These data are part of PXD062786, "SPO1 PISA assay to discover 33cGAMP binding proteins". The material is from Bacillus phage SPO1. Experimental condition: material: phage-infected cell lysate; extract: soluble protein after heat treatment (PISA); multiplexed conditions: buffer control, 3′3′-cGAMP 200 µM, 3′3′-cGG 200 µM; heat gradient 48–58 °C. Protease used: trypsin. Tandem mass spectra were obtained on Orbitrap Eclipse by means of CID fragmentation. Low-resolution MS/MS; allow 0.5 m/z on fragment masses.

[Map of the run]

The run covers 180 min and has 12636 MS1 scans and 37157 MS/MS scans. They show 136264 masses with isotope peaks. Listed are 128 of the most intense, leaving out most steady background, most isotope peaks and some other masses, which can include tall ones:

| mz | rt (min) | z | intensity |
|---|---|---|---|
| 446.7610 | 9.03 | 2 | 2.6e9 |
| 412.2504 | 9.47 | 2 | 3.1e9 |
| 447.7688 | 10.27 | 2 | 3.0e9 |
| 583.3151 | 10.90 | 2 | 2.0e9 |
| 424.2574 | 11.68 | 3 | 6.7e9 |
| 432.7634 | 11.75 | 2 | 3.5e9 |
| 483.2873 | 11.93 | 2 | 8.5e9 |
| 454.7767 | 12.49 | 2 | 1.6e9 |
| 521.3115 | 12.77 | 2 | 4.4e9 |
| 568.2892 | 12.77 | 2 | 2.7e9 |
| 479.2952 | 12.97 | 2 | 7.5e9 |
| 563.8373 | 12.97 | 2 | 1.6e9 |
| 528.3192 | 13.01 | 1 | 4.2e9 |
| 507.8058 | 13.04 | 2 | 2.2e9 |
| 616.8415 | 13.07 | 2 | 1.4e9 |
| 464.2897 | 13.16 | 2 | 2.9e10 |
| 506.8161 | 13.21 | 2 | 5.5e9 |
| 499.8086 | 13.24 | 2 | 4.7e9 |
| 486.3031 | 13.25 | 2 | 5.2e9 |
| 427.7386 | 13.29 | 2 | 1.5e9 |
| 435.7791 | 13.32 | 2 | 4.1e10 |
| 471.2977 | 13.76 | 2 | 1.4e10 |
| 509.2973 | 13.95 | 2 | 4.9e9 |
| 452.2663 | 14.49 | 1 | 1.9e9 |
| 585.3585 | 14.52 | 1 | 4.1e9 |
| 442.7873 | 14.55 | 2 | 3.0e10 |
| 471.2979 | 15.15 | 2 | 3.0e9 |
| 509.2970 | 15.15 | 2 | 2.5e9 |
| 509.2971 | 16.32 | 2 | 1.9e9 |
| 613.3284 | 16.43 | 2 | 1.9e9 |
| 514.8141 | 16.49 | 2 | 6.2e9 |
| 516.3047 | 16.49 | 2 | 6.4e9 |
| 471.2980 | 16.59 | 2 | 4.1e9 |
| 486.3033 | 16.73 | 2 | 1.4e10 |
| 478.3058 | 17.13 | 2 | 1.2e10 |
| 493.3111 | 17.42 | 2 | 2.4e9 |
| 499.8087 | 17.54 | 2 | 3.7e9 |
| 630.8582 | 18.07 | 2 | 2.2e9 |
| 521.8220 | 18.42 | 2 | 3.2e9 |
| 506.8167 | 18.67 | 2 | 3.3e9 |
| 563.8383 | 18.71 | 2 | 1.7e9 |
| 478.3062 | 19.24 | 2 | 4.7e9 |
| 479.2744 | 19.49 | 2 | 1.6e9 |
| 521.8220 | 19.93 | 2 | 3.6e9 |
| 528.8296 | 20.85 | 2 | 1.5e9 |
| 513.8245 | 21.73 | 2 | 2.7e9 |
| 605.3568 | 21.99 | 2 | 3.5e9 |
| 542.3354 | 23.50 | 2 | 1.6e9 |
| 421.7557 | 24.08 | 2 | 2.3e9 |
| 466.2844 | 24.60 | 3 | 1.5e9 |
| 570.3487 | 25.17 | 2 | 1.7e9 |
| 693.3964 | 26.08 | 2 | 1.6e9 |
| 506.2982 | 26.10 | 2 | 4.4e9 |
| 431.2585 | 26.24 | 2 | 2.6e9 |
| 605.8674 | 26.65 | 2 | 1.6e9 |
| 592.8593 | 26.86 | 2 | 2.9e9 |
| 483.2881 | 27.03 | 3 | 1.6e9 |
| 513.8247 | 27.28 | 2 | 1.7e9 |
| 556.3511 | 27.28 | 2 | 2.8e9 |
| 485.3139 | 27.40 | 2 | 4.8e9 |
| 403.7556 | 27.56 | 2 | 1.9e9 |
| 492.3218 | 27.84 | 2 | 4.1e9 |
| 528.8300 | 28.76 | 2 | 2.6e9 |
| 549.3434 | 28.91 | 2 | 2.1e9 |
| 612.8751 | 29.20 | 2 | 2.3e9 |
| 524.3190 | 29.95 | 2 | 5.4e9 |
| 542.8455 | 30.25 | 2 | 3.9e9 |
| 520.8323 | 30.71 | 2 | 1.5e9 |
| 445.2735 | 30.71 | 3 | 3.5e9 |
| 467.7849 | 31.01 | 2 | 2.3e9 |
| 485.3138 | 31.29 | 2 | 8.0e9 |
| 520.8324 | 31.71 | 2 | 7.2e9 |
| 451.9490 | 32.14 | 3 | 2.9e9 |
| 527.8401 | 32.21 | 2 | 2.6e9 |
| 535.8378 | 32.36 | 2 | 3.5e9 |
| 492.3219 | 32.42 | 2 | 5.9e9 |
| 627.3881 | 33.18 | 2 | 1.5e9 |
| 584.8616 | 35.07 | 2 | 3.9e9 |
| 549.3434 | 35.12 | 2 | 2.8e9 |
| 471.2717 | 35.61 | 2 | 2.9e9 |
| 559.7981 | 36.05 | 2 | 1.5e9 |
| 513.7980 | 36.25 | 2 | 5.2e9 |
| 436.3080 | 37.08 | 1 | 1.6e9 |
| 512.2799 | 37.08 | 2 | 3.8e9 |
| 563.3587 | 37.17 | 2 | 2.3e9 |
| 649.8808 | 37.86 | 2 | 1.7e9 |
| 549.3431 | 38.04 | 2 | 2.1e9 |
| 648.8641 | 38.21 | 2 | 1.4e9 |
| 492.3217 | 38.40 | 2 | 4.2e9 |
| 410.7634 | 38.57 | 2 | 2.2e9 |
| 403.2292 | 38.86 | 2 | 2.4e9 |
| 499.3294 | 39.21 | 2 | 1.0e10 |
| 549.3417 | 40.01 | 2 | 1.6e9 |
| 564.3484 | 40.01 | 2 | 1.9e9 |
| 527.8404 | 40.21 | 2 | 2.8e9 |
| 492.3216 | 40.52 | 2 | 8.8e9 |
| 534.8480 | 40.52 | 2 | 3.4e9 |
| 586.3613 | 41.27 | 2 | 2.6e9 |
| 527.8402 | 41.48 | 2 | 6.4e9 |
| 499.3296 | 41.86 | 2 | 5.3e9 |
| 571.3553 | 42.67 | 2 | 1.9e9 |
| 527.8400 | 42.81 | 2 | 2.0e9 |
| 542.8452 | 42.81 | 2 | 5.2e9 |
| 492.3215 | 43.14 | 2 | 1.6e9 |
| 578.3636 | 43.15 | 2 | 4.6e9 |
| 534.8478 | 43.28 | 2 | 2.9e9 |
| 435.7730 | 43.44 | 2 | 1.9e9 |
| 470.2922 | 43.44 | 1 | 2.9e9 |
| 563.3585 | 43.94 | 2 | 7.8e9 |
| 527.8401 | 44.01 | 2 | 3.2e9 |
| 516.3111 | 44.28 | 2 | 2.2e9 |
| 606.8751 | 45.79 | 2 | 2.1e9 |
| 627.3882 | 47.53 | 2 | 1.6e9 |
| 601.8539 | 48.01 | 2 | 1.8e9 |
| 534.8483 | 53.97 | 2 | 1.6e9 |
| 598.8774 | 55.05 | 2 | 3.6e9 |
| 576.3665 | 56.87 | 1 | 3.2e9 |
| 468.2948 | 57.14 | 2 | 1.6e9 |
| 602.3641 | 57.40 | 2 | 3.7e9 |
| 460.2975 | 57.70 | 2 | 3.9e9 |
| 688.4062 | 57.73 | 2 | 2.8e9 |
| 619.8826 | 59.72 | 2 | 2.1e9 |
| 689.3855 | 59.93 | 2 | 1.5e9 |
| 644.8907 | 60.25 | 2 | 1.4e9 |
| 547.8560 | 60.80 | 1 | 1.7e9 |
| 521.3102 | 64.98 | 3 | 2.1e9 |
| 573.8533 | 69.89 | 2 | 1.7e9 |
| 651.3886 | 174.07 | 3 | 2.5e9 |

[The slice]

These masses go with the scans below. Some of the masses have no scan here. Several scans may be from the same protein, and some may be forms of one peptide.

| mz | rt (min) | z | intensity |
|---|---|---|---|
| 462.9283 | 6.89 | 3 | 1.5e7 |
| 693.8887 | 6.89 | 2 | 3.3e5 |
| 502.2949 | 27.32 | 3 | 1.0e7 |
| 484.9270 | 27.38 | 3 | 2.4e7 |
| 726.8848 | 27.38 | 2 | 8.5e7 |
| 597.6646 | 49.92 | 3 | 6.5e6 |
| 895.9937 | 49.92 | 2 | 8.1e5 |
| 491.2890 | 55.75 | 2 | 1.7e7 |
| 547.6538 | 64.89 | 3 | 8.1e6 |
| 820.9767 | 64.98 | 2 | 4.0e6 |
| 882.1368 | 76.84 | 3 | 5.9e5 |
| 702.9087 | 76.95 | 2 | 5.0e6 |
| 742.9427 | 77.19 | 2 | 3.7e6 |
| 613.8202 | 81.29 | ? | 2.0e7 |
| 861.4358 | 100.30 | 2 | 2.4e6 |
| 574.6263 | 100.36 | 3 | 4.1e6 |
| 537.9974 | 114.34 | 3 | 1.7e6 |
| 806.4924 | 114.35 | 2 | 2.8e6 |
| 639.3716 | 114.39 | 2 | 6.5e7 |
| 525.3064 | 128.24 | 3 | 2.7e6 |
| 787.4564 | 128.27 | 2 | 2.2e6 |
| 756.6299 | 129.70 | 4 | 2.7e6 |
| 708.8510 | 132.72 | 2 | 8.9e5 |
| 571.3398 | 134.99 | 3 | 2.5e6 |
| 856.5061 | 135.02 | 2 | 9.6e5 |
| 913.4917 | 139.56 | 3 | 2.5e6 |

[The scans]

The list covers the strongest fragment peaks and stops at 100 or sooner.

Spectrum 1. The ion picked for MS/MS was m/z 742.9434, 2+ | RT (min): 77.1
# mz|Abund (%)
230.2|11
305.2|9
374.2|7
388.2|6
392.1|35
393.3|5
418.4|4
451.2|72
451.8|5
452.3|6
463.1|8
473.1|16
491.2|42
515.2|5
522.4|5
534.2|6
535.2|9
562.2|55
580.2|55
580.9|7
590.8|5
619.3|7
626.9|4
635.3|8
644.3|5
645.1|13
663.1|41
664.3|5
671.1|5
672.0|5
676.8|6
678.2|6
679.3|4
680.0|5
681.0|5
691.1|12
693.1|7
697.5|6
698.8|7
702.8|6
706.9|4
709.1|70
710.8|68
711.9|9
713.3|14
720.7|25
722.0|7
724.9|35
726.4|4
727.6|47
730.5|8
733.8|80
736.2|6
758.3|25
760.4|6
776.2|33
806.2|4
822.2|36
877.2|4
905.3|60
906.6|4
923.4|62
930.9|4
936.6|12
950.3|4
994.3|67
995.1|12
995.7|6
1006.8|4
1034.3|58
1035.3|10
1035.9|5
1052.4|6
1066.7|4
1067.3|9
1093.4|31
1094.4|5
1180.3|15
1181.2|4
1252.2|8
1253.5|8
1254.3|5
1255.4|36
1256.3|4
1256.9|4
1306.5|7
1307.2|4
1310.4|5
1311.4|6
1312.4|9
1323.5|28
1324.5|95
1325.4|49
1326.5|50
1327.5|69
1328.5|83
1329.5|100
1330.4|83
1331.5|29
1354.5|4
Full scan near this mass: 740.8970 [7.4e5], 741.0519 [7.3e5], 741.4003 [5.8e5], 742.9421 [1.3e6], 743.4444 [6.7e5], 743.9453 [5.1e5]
Ranking:
1) [TMTpro]-SVATIEEK[TMTpro] (99%)
Explained peaks: 733.8 -> prec-H2O++ | 451.2 -> y1 | 709.1 -> y3 | 994.3 -> y6 | 923.4 -> y5 | 905.3 -> b6 | 1034.3 -> b7 | 580.2 -> y2 | 562.2 -> b3 | 491.2 -> b2 | 663.1 -> b4 | 822.2 -> y4 | 392.1 -> b1 | 776.2 -> b5 | 1093.4 -> y7 | 758.3 -> b5-H2O | 473.1 -> b2-H2O | 645.1 -> b4-H2O | 691.1 -> y3-H2O | 1035.3 -> b7 iso1 | 463.1 -> a2 | 534.2 -> a3 | 1094.4 -> y7 iso1 | 393.3 -> b1 iso1

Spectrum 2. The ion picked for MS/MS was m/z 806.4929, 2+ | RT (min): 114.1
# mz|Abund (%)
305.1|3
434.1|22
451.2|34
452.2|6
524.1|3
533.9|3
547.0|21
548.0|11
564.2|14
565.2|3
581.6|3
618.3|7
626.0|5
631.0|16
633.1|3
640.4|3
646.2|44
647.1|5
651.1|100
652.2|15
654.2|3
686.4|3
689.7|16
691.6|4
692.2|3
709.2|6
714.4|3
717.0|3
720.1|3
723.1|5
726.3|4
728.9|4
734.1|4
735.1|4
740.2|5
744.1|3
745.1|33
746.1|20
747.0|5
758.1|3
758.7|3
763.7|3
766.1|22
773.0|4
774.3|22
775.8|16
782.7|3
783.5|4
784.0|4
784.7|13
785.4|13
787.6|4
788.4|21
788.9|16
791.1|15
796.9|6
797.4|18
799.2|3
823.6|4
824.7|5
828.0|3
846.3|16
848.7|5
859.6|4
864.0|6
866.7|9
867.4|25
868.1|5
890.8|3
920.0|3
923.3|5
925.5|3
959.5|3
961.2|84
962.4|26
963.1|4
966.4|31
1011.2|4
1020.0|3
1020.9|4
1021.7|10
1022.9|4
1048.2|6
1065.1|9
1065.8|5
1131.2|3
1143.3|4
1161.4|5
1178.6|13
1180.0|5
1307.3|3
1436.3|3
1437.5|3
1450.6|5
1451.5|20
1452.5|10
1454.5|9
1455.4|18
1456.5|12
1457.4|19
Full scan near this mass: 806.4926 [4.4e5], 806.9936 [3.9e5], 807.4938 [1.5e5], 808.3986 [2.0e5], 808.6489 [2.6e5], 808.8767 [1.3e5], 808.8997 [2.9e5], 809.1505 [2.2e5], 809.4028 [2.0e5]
Ranking:
1) [TMTpro]-ELVVTN[Deamidated]SIK[TMTpro] (99%)
Explained peaks: 651.1 -> y3 | 961.2 -> b6 | 646.2 -> b3 | 451.2 -> y1 | 745.1 -> b4 | 966.4 -> y6 | 962.4 -> b6 iso1 | 867.4 -> y5 | 766.1 -> y4 | 434.1 -> b1 | 547.0 -> b2 | 746.1 -> b4 iso1 | 797.4 -> prec-H2O++ | 846.3 -> b5 | 652.2 -> y3 iso1 | 564.2 -> y2 | 1178.6 -> y8 | 618.3 -> a3 | 452.2 -> y1 iso1 | 647.1 -> b3 iso1 | 565.2 -> y2 iso1

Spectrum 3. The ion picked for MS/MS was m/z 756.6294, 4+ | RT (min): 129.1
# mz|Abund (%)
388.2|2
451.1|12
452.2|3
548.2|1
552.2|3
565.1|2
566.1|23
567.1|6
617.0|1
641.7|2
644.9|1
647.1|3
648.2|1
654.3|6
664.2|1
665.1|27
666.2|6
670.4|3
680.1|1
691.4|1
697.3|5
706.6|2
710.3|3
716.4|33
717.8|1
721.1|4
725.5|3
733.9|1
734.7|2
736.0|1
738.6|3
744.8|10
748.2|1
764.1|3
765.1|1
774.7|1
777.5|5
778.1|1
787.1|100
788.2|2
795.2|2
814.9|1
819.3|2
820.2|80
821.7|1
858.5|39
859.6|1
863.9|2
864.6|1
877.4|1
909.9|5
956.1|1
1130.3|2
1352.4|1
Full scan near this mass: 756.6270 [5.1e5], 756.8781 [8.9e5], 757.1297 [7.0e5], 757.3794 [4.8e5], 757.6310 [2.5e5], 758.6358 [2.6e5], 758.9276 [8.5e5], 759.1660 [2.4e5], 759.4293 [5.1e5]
Ranking:
1) [TMTpro]-DNDDATHSHQFM[Oxidation]QIEGLVVDK[TMTpro] (98%)
Explained peaks: 787.1 -> b11++ or b18+++ | 820.2 -> b19+++ | 858.5 -> b20+++ | 716.4 -> b16+++ | 665.1 -> y3 | 566.1 -> y2 | 451.1 -> y1 | 666.2 -> y3 iso1 | 567.1 -> y2 iso1 | 647.1 -> y3-H2O | 764.1 -> b4 | 452.2 -> y1 iso1 | 765.1 -> b4 iso1 | 648.2 -> y3-H2O iso1

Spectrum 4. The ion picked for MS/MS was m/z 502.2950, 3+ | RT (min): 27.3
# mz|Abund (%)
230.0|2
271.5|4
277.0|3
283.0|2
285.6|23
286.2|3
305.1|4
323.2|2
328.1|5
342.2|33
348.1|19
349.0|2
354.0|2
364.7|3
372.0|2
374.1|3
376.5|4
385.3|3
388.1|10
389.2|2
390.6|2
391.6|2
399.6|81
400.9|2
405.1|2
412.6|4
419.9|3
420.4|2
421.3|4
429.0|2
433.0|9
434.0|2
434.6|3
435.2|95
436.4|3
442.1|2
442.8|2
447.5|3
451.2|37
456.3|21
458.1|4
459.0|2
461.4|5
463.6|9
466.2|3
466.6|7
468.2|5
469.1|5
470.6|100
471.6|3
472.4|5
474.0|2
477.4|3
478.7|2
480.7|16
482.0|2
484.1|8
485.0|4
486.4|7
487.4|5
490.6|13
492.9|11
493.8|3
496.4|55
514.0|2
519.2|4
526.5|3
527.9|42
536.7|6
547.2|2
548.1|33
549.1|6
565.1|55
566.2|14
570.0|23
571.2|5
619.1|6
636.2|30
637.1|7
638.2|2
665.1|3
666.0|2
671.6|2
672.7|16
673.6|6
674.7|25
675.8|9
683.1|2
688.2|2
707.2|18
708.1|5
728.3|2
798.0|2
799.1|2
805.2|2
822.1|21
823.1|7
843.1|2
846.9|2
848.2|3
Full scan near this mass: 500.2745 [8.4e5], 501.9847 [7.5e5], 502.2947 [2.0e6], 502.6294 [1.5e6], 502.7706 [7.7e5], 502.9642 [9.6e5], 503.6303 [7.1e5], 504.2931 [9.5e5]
Ranking:
1) [TMTpro]-QHLDAANK[TMTpro] (99%)
Explained peaks: 470.6 -> b6++ | 435.2 -> b5++ | 399.6 -> b4++ | 496.4 -> prec-H2O+++ | 565.1 -> y2 | 527.9 -> b7++ | 451.2 -> y1 | 548.1 -> y2-NH3 | 342.2 -> b3++ | 636.2 -> y3 | 570.0 -> b2 | 285.6 -> b2++ | 707.2 -> y4 | 566.2 -> y2 iso1 | 433.0 -> b1 | 637.1 -> y3 iso1 | 549.1 -> y2-NH3 iso1 | 536.7 -> y7++ | 571.2 -> b2 iso1 | 708.1 -> y4 iso1 | 434.0 -> b1 iso1

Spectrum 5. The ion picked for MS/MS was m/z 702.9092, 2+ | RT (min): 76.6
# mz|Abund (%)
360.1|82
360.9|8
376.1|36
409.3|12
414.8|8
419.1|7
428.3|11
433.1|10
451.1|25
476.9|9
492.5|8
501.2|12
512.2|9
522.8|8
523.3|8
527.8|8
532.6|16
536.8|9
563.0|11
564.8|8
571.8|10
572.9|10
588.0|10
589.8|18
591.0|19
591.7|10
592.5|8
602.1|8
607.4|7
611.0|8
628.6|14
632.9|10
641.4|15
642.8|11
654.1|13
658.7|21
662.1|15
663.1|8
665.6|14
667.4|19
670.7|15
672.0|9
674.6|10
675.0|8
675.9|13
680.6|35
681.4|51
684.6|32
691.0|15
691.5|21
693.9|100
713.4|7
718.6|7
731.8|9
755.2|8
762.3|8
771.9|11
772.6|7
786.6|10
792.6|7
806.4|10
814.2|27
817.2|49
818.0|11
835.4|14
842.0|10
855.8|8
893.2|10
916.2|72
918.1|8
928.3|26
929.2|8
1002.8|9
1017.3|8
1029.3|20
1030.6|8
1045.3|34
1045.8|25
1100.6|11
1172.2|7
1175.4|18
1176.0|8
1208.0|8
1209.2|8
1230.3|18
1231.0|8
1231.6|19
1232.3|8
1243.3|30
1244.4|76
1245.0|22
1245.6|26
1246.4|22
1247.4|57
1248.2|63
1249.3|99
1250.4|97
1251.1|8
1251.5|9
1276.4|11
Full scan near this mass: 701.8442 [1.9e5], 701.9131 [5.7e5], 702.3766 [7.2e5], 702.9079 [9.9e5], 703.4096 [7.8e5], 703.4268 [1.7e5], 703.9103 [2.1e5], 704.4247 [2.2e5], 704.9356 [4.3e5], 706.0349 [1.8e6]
Ranking:
1) [TMTpro]-ATNILVEGQR (98%)
Explained peaks: 693.9 -> prec-H2O++ | 360.1 -> y3 | 916.2 -> b6 | 817.2 -> b5 | 376.1 -> b1 | 1045.3 -> b7 | 814.2 -> y7 | 928.3 -> y8 | 1029.3 -> y9 | 591.0 -> b3 | 1230.3 -> b9 | 563.0 -> a3 | 818.0 -> b5 iso1 | 588.0 -> y5 | 476.9 -> b2 | 929.2 -> y8 iso1 | 360.9 -> y3 iso1

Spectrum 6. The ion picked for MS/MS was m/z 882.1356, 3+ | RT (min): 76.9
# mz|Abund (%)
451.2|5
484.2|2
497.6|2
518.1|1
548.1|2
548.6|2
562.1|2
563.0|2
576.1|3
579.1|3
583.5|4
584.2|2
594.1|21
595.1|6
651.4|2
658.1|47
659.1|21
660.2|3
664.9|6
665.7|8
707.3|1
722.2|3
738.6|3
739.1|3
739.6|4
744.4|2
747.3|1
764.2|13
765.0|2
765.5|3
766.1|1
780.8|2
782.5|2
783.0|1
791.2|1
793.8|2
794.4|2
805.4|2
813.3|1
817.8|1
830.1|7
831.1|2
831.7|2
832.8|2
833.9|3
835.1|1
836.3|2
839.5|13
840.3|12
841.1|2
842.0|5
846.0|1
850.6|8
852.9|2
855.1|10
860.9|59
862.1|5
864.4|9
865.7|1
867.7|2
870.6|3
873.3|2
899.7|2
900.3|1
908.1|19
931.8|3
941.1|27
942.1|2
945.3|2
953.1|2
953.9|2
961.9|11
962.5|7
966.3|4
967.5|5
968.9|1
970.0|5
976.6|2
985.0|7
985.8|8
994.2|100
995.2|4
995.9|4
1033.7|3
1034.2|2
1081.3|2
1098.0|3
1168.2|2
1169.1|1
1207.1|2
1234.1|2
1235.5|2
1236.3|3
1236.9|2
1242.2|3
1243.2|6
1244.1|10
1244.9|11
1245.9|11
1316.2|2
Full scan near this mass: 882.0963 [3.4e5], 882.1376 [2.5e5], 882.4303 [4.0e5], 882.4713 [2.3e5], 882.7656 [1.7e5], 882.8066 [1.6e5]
Ranking:
1) [TMTpro]-K[TMTpro]QETAYFSDSN[Deamidated]GQQK[TMTpro] (95%)
Explained peaks: 658.1 -> y9++ | 941.1 -> b11++ | 764.2 -> y4 | 451.2 -> y1 | 1033.7 -> b13++ | 739.1 -> b7++ | 782.5 -> b8++

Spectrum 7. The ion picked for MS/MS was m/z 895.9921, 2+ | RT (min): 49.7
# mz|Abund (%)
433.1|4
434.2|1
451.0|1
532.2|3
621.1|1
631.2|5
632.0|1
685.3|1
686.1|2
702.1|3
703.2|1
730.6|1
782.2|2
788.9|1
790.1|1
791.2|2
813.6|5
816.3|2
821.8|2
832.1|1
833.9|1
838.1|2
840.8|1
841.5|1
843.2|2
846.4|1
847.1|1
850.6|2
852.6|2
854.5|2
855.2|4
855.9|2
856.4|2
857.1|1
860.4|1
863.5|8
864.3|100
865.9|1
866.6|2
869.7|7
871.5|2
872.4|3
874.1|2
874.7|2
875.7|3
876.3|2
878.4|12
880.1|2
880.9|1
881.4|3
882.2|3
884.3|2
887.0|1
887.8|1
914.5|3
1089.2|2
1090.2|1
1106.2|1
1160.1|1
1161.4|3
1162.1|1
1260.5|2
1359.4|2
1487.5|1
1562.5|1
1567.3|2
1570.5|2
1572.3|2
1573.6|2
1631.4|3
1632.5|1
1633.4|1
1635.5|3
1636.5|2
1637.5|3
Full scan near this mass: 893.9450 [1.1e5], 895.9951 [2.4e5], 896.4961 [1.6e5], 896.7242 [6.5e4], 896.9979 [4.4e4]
Ranking:
1) [TMTpro]-QVVASTSESM[Oxidation]K[TMTpro] (90%)
Explained peaks: 631.2 -> b3 | 532.2 -> b2 | 702.1 -> b4 | 872.4 -> b6-H2O | 884.3 -> y5-NH3 | 703.2 -> b4 iso1

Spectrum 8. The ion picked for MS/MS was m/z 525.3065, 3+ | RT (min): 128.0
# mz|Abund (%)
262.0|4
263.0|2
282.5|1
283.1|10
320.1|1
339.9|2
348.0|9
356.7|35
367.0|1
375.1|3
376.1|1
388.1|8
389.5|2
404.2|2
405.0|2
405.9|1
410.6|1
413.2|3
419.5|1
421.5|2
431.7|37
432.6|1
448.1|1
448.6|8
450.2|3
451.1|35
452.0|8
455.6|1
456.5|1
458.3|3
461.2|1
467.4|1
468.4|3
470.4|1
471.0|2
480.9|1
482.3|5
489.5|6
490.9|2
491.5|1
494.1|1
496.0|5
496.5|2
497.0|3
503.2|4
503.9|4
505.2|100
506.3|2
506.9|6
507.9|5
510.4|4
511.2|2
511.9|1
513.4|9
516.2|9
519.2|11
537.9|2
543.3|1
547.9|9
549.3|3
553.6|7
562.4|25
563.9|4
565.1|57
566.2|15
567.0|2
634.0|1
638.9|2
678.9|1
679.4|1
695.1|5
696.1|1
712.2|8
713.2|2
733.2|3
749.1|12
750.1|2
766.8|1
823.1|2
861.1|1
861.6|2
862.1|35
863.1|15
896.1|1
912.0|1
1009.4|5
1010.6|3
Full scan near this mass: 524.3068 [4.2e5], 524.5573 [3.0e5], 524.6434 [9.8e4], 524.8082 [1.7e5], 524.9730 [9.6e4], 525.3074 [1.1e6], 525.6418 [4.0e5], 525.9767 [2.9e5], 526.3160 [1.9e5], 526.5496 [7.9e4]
Ranking:
1) [TMTpro]-VTEDLFNK[TMTpro] (99%)
Explained peaks: 505.2 -> b6++ or b2 | 565.1 -> y2 | 431.7 -> b5++ | 356.7 -> y3++ | 451.1 -> y1 | 862.1 -> b5 | 562.4 -> b7++ | 863.1 -> b5 iso1 | 566.2 -> y2 iso1 | 749.1 -> b4 | 519.2 -> prec-H2O+++ | 283.1 -> y2++ | 712.2 -> y3 | 452.0 -> y1 iso1 | 1009.4 -> b6 | 375.1 -> b4++ | 413.2 -> y4++ | 750.1 -> b4 iso1 | 713.2 -> y3 iso1

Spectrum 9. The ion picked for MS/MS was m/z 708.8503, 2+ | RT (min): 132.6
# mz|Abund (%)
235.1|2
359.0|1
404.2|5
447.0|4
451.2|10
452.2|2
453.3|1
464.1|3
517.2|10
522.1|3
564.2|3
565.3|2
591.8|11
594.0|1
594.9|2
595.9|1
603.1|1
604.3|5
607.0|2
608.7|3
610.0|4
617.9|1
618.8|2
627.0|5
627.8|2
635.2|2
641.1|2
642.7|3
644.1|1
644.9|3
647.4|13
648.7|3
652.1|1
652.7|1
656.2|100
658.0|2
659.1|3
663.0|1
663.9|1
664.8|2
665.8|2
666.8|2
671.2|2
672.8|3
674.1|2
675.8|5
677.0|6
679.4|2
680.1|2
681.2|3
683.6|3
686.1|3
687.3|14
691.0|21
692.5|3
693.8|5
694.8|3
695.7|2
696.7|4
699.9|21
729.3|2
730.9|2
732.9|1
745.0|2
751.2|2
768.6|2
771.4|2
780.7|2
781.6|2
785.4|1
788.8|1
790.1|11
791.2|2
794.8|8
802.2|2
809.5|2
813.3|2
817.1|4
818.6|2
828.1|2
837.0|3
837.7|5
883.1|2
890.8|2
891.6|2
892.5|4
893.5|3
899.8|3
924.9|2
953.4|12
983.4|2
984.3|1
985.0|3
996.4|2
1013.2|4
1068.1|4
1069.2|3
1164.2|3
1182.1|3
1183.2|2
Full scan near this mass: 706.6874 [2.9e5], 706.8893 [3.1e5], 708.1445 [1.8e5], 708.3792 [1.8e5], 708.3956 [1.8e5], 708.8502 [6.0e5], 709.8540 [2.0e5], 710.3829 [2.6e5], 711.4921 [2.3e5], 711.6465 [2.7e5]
Ranking:
1) [TMTpro]-VISWYDNES (99%)
Explained peaks: 699.9 -> prec-H2O++ | 953.4 -> b5 | 790.1 -> b4 | 517.2 -> b2 | 604.3 -> b3 | 627.0 -> y5 | 404.2 -> b1 | 447.0 -> y4-NH3 | 1013.2 -> y8 | 610.0 -> y5-NH3 | 464.1 -> y4 | 791.2 -> b4 iso1 | 627.8 -> y5 iso1

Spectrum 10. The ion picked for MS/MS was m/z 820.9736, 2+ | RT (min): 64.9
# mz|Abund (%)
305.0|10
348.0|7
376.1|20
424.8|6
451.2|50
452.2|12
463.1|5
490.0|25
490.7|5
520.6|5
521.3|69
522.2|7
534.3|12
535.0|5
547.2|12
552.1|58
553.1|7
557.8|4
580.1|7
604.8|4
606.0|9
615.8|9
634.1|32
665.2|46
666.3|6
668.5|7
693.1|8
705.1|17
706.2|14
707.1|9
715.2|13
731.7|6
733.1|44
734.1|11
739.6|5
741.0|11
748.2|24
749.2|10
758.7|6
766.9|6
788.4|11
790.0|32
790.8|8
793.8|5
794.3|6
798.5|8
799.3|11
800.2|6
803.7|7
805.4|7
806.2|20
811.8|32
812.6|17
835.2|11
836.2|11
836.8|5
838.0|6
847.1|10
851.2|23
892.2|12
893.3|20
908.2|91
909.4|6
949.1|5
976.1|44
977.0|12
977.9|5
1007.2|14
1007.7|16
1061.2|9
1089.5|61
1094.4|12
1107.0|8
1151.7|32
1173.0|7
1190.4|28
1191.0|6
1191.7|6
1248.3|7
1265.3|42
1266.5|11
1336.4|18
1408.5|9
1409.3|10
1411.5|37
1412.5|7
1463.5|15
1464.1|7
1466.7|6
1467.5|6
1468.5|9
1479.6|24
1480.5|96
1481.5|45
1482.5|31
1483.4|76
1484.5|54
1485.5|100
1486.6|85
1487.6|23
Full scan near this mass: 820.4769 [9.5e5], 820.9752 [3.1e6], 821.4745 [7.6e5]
Ranking:
1) [TMTpro]-ANGSVGGEITK[TMTpro] (99%)
Explained peaks: 908.2 -> y6 | 1089.5 -> b9 | 552.1 -> y2 | 451.2 -> y1 | 665.2 -> y3 | 976.1 -> b8 | 733.1 -> b5 | 1265.3 -> y10 | 811.8 -> prec-H2O++ | 1151.7 -> y9 | 634.1 -> b4 | 790.0 -> b6 | 1190.4 -> b10 | 490.0 -> b2 | 851.2 -> y5 | 376.1 -> b1 | 1007.2 -> y7 | 715.2 -> b5-H2O | 977.0 -> b8 iso1 | 452.2 -> y1 iso1 | 1094.4 -> y8 | 547.2 -> b3 | 734.1 -> b5 iso1 | 1266.5 -> y10 iso1 | 847.1 -> b7 | 606.0 -> a4 | 790.8 -> b6 iso1 | 348.0 -> a1 | 1248.3 -> y10-NH3 | 553.1 -> y2 iso1 | 794.3 -> y4 | 666.3 -> y3 iso1 | 909.4 -> y6 iso1 | 535.0 -> y2-NH3

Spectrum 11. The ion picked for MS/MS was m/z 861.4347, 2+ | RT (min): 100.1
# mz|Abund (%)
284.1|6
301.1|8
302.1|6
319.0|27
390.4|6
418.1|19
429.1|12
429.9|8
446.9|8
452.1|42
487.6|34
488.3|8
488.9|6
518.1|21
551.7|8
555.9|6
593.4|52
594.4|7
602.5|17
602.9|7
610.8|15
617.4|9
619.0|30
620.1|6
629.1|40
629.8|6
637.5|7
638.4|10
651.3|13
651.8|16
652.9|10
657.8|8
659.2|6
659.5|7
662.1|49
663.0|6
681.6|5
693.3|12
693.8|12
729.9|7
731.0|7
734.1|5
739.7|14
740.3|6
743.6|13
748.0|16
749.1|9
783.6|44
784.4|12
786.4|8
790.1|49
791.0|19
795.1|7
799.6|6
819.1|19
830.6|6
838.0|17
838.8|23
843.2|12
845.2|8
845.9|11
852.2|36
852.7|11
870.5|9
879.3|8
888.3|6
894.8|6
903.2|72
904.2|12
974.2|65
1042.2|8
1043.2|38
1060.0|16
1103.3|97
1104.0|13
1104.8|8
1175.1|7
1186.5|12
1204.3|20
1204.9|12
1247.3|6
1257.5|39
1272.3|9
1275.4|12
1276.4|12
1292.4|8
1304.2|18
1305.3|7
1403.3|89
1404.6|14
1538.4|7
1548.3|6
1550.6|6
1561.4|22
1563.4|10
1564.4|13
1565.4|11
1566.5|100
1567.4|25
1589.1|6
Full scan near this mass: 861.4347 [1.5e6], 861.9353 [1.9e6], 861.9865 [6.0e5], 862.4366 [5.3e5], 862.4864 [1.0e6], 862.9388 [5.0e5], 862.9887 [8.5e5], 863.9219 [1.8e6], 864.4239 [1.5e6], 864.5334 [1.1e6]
Ranking:
1) [TMTpro]-IEDQLAETAQYH (99%)
Explained peaks: 1566.5 -> b11 | 1103.3 -> b7 | 1403.3 -> b10 | 903.2 -> b5 | 974.2 -> b6 | 662.1 -> b3 | 790.1 -> b4 | 1257.5 -> b9-H2O | 1043.2 -> y9-NH3 | 852.2 -> prec-H2O++ | 619.0 -> y5 | 319.0 -> y2 | 1567.4 -> b11 iso1 | 518.1 -> y4 | 1204.3 -> b8 | 418.1 -> b1 | 791.0 -> b4 iso1 | 819.1 -> y7 | 1304.2 -> y11 | 748.0 -> y6 | 1275.4 -> b9 | 904.2 -> b5 iso1 | 1276.4 -> b9 iso1 | 749.1 -> y6 iso1 | 446.9 -> y3 | 429.9 -> y3-NH3 | 1175.1 -> y10 | 1305.3 -> y11 iso1 | 620.1 -> y5 iso1 | 663.0 -> b3 iso1

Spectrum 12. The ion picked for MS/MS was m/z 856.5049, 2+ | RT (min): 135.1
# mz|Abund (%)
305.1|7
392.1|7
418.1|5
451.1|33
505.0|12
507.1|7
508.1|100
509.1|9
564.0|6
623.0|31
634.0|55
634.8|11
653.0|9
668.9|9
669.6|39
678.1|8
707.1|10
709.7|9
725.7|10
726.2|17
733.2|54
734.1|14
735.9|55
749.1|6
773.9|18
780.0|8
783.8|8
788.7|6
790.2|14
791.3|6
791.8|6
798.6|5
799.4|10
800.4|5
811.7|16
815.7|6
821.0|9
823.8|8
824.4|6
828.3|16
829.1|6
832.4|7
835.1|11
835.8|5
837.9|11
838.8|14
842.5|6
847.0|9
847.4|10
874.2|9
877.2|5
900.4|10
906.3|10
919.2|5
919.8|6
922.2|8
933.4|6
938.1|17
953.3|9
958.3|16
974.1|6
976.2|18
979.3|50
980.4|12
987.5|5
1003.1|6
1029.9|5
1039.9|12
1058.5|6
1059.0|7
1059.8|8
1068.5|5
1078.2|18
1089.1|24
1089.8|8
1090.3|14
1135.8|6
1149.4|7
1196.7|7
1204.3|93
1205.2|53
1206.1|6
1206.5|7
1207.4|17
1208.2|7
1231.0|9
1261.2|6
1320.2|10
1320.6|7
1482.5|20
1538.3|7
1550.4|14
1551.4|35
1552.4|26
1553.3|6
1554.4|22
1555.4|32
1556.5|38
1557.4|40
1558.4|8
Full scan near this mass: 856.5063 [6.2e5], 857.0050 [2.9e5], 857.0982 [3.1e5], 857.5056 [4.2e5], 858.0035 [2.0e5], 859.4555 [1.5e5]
Ranking:
1) [TMTpro]-SLEVGSVLDGK[TMTpro] (99%)
Explained peaks: 508.1 -> y2 | 1204.3 -> b9 | 634.0 -> b3 | 733.2 -> b4 | 1205.2 -> b9 iso1 | 979.3 -> y7 | 451.1 -> y1 | 623.0 -> y3 | 1078.2 -> y8 | 976.2 -> b7 | 1207.4 -> y9 | 958.3 -> b7-H2O | 790.2 -> b5 | 734.1 -> b4 iso1 | 980.4 -> y7 iso1 | 505.0 -> b2 | 835.1 -> y5 | 634.8 -> b3 iso1 | 847.4 -> prec-H2O++ | 509.1 -> y2 iso1 | 922.2 -> y6 | 392.1 -> b1 | 1208.2 -> y9 iso1 | 1320.6 -> y10 | 791.3 -> b5 iso1 | 1261.2 -> b10 | 877.2 -> b6 | 418.1 -> y5++

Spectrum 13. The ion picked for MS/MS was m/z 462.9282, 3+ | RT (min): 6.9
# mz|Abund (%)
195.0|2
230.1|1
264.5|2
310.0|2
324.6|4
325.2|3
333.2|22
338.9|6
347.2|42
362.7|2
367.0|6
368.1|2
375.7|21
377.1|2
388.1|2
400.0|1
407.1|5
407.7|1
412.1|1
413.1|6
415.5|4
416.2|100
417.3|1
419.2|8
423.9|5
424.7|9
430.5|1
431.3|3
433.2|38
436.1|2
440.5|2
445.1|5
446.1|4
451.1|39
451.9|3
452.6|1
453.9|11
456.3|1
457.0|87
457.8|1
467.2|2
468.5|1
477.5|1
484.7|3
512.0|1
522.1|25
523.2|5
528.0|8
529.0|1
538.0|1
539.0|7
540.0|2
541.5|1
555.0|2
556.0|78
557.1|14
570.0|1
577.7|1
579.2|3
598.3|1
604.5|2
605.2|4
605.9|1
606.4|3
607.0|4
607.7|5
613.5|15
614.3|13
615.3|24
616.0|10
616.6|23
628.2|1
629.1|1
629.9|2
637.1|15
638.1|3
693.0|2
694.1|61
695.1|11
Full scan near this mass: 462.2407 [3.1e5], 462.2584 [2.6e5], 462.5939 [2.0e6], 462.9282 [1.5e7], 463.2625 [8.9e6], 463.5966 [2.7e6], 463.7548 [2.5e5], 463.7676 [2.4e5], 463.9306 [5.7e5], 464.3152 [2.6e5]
Ranking:
1) [TMTpro]-NHHGDAK[TMTpro] (99%)
Explained peaks: 416.2 -> y5++ | 457.0 -> prec-H2O+++ | 556.0 -> b2 | 694.1 -> y4 | 451.1 -> y1 | 433.2 -> b5++ | 522.1 -> y2 | 375.7 -> b4++ | 637.1 -> y3 | 557.1 -> b2 iso1 | 695.1 -> y4 iso1 | 528.0 -> a2 | 419.2 -> b1 | 523.2 -> y2 iso1 | 484.7 -> y6++ | 451.9 -> y1 iso1 | 638.1 -> y3 iso1

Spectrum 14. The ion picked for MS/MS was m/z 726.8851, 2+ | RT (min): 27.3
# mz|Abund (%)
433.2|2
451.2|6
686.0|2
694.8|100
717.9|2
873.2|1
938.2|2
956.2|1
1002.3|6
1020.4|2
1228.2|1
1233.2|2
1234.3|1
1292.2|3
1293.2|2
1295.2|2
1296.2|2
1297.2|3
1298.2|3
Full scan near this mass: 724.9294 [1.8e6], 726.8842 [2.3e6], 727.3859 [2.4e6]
Ranking:
1) [TMTpro]-QM[Oxidation]GSYDK[TMTpro] (90%)
Explained peaks: 451.2 -> y1

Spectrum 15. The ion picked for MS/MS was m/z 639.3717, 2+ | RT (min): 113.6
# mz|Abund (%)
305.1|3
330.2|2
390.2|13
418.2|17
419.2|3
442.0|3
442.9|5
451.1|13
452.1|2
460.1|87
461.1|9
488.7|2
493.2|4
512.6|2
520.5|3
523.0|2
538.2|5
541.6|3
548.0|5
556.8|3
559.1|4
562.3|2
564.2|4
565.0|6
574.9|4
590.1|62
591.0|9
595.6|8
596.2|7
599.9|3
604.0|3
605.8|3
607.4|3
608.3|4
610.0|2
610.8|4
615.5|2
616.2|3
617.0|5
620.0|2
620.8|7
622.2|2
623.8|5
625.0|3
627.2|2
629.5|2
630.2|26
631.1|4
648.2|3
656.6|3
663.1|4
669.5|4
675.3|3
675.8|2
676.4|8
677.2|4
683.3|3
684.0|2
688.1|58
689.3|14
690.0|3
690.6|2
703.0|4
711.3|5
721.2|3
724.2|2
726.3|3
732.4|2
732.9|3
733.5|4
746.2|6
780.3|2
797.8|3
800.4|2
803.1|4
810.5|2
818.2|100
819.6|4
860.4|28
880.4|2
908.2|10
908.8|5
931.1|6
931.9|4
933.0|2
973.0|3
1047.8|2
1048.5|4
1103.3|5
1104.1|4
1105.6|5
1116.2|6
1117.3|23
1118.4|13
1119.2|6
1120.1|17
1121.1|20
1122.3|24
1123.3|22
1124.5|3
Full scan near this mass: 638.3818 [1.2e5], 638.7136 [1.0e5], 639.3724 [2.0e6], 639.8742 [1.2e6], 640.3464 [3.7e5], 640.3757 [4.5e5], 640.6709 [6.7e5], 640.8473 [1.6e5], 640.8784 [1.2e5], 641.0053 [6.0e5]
Ranking:
1) [TMTpro]-IGDLDLTAR (99%)
Explained peaks: 818.2 -> b5 | 460.1 -> y4 | 590.1 -> b3 | 688.1 -> y6 | 860.4 -> y8 | 630.2 -> prec-H2O++ | 418.2 -> b1 | 689.3 -> y6 iso1 | 390.2 -> a1 | 591.0 -> b3 iso1 | 461.1 -> y4 iso1 | 442.0 -> y4-H2O | 419.2 -> b1 iso1 | 800.4 -> b5-H2O

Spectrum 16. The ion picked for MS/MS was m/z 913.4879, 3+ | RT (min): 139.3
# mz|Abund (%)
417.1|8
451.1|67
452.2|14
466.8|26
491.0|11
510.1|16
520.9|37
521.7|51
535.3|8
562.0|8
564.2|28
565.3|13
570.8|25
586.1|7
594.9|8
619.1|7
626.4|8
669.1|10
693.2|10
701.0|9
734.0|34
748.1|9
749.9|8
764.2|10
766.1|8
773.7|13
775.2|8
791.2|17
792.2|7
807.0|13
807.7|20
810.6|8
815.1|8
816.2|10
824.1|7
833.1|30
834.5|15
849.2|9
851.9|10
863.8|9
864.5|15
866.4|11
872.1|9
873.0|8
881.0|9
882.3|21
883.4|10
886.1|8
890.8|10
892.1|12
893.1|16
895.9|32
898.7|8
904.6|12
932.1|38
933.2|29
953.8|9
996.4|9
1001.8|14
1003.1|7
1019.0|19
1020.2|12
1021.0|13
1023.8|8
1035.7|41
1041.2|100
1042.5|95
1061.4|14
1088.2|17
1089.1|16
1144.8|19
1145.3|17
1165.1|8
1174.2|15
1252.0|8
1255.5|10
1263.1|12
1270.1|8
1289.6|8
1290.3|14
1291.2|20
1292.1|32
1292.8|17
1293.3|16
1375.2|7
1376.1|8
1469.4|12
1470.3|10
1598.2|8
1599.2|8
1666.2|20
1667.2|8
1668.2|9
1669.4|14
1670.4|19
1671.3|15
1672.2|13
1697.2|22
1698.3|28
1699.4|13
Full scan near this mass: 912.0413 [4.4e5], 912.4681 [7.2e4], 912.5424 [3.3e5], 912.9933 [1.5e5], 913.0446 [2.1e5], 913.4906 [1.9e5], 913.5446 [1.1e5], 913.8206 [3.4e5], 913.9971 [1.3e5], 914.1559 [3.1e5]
Ranking:
1) [TMTpro]-SVAGDVVSSTFDEVPENHIK[TMTpro] (99%)
Explained peaks: 1041.2 -> y6 | 451.1 -> y1 | 932.1 -> b7 | 520.9 -> y6++ | 734.0 -> b5 | 833.1 -> b6 | 933.2 -> b7 iso1 | 564.2 -> y2 | 570.8 -> y7++ | 1144.8 -> b19++ | 1174.2 -> y19++ | 452.2 -> y1 iso1 | 565.3 -> y2 iso1 | 1469.4 -> b12 | 491.0 -> b2 | 1470.3 -> b12 iso1 | 849.2 -> b14++ | 701.0 -> y3 | 815.1 -> y4 or b6-H2O | 749.9 -> y18+++ | 562.0 -> b3 | 766.1 -> y10++ | 1003.1 -> y15++ | 619.1 -> b4

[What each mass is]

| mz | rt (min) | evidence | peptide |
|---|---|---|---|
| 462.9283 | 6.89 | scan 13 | [TMTpro]-NHHGDAK[TMTpro] |
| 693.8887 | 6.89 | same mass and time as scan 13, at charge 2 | [TMTpro]-NHHGDAK[TMTpro] |
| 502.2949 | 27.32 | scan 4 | [TMTpro]-QHLDAANK[TMTpro] |
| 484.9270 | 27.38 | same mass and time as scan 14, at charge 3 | [TMTpro]-QM[Oxidation]GSYDK[TMTpro] |
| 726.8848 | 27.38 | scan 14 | [TMTpro]-QM[Oxidation]GSYDK[TMTpro] |
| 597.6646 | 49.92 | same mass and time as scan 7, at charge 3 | [TMTpro]-QVVASTSESM[Oxidation]K[TMTpro] |
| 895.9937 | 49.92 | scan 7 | [TMTpro]-QVVASTSESM[Oxidation]K[TMTpro] |
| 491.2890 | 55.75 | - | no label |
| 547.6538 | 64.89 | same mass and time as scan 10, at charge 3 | [TMTpro]-ANGSVGGEITK[TMTpro] |
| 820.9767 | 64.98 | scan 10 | [TMTpro]-ANGSVGGEITK[TMTpro] |
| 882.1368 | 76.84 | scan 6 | [TMTpro]-K[TMTpro]QETAYFSDSN[Deamidated]GQQK[TMTpro] |
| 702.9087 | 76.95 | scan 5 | [TMTpro]-ATNILVEGQR |
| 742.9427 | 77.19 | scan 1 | [TMTpro]-SVATIEEK[TMTpro] |
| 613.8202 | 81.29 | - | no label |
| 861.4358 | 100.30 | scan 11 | [TMTpro]-IEDQLAETAQYH |
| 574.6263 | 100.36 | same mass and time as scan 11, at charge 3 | [TMTpro]-IEDQLAETAQYH |
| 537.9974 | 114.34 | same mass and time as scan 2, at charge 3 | [TMTpro]-ELVVTN[Deamidated]SIK[TMTpro] |
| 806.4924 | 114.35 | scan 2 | [TMTpro]-ELVVTN[Deamidated]SIK[TMTpro] |
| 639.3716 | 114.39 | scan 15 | [TMTpro]-IGDLDLTAR |
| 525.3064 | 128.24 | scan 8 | [TMTpro]-VTEDLFNK[TMTpro] |
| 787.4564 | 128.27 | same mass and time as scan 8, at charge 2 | [TMTpro]-VTEDLFNK[TMTpro] |
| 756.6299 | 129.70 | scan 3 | [TMTpro]-DNDDATHSHQFM[Oxidation]QIEGLVVDK[TMTpro] |
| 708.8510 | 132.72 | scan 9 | [TMTpro]-VISWYDNES |
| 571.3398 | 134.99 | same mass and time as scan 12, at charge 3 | [TMTpro]-SLEVGSVLDGK[TMTpro] |
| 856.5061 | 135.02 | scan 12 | [TMTpro]-SLEVGSVLDGK[TMTpro] |
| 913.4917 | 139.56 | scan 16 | [TMTpro]-SVAGDVVSSTFDEVPENHIK[TMTpro] |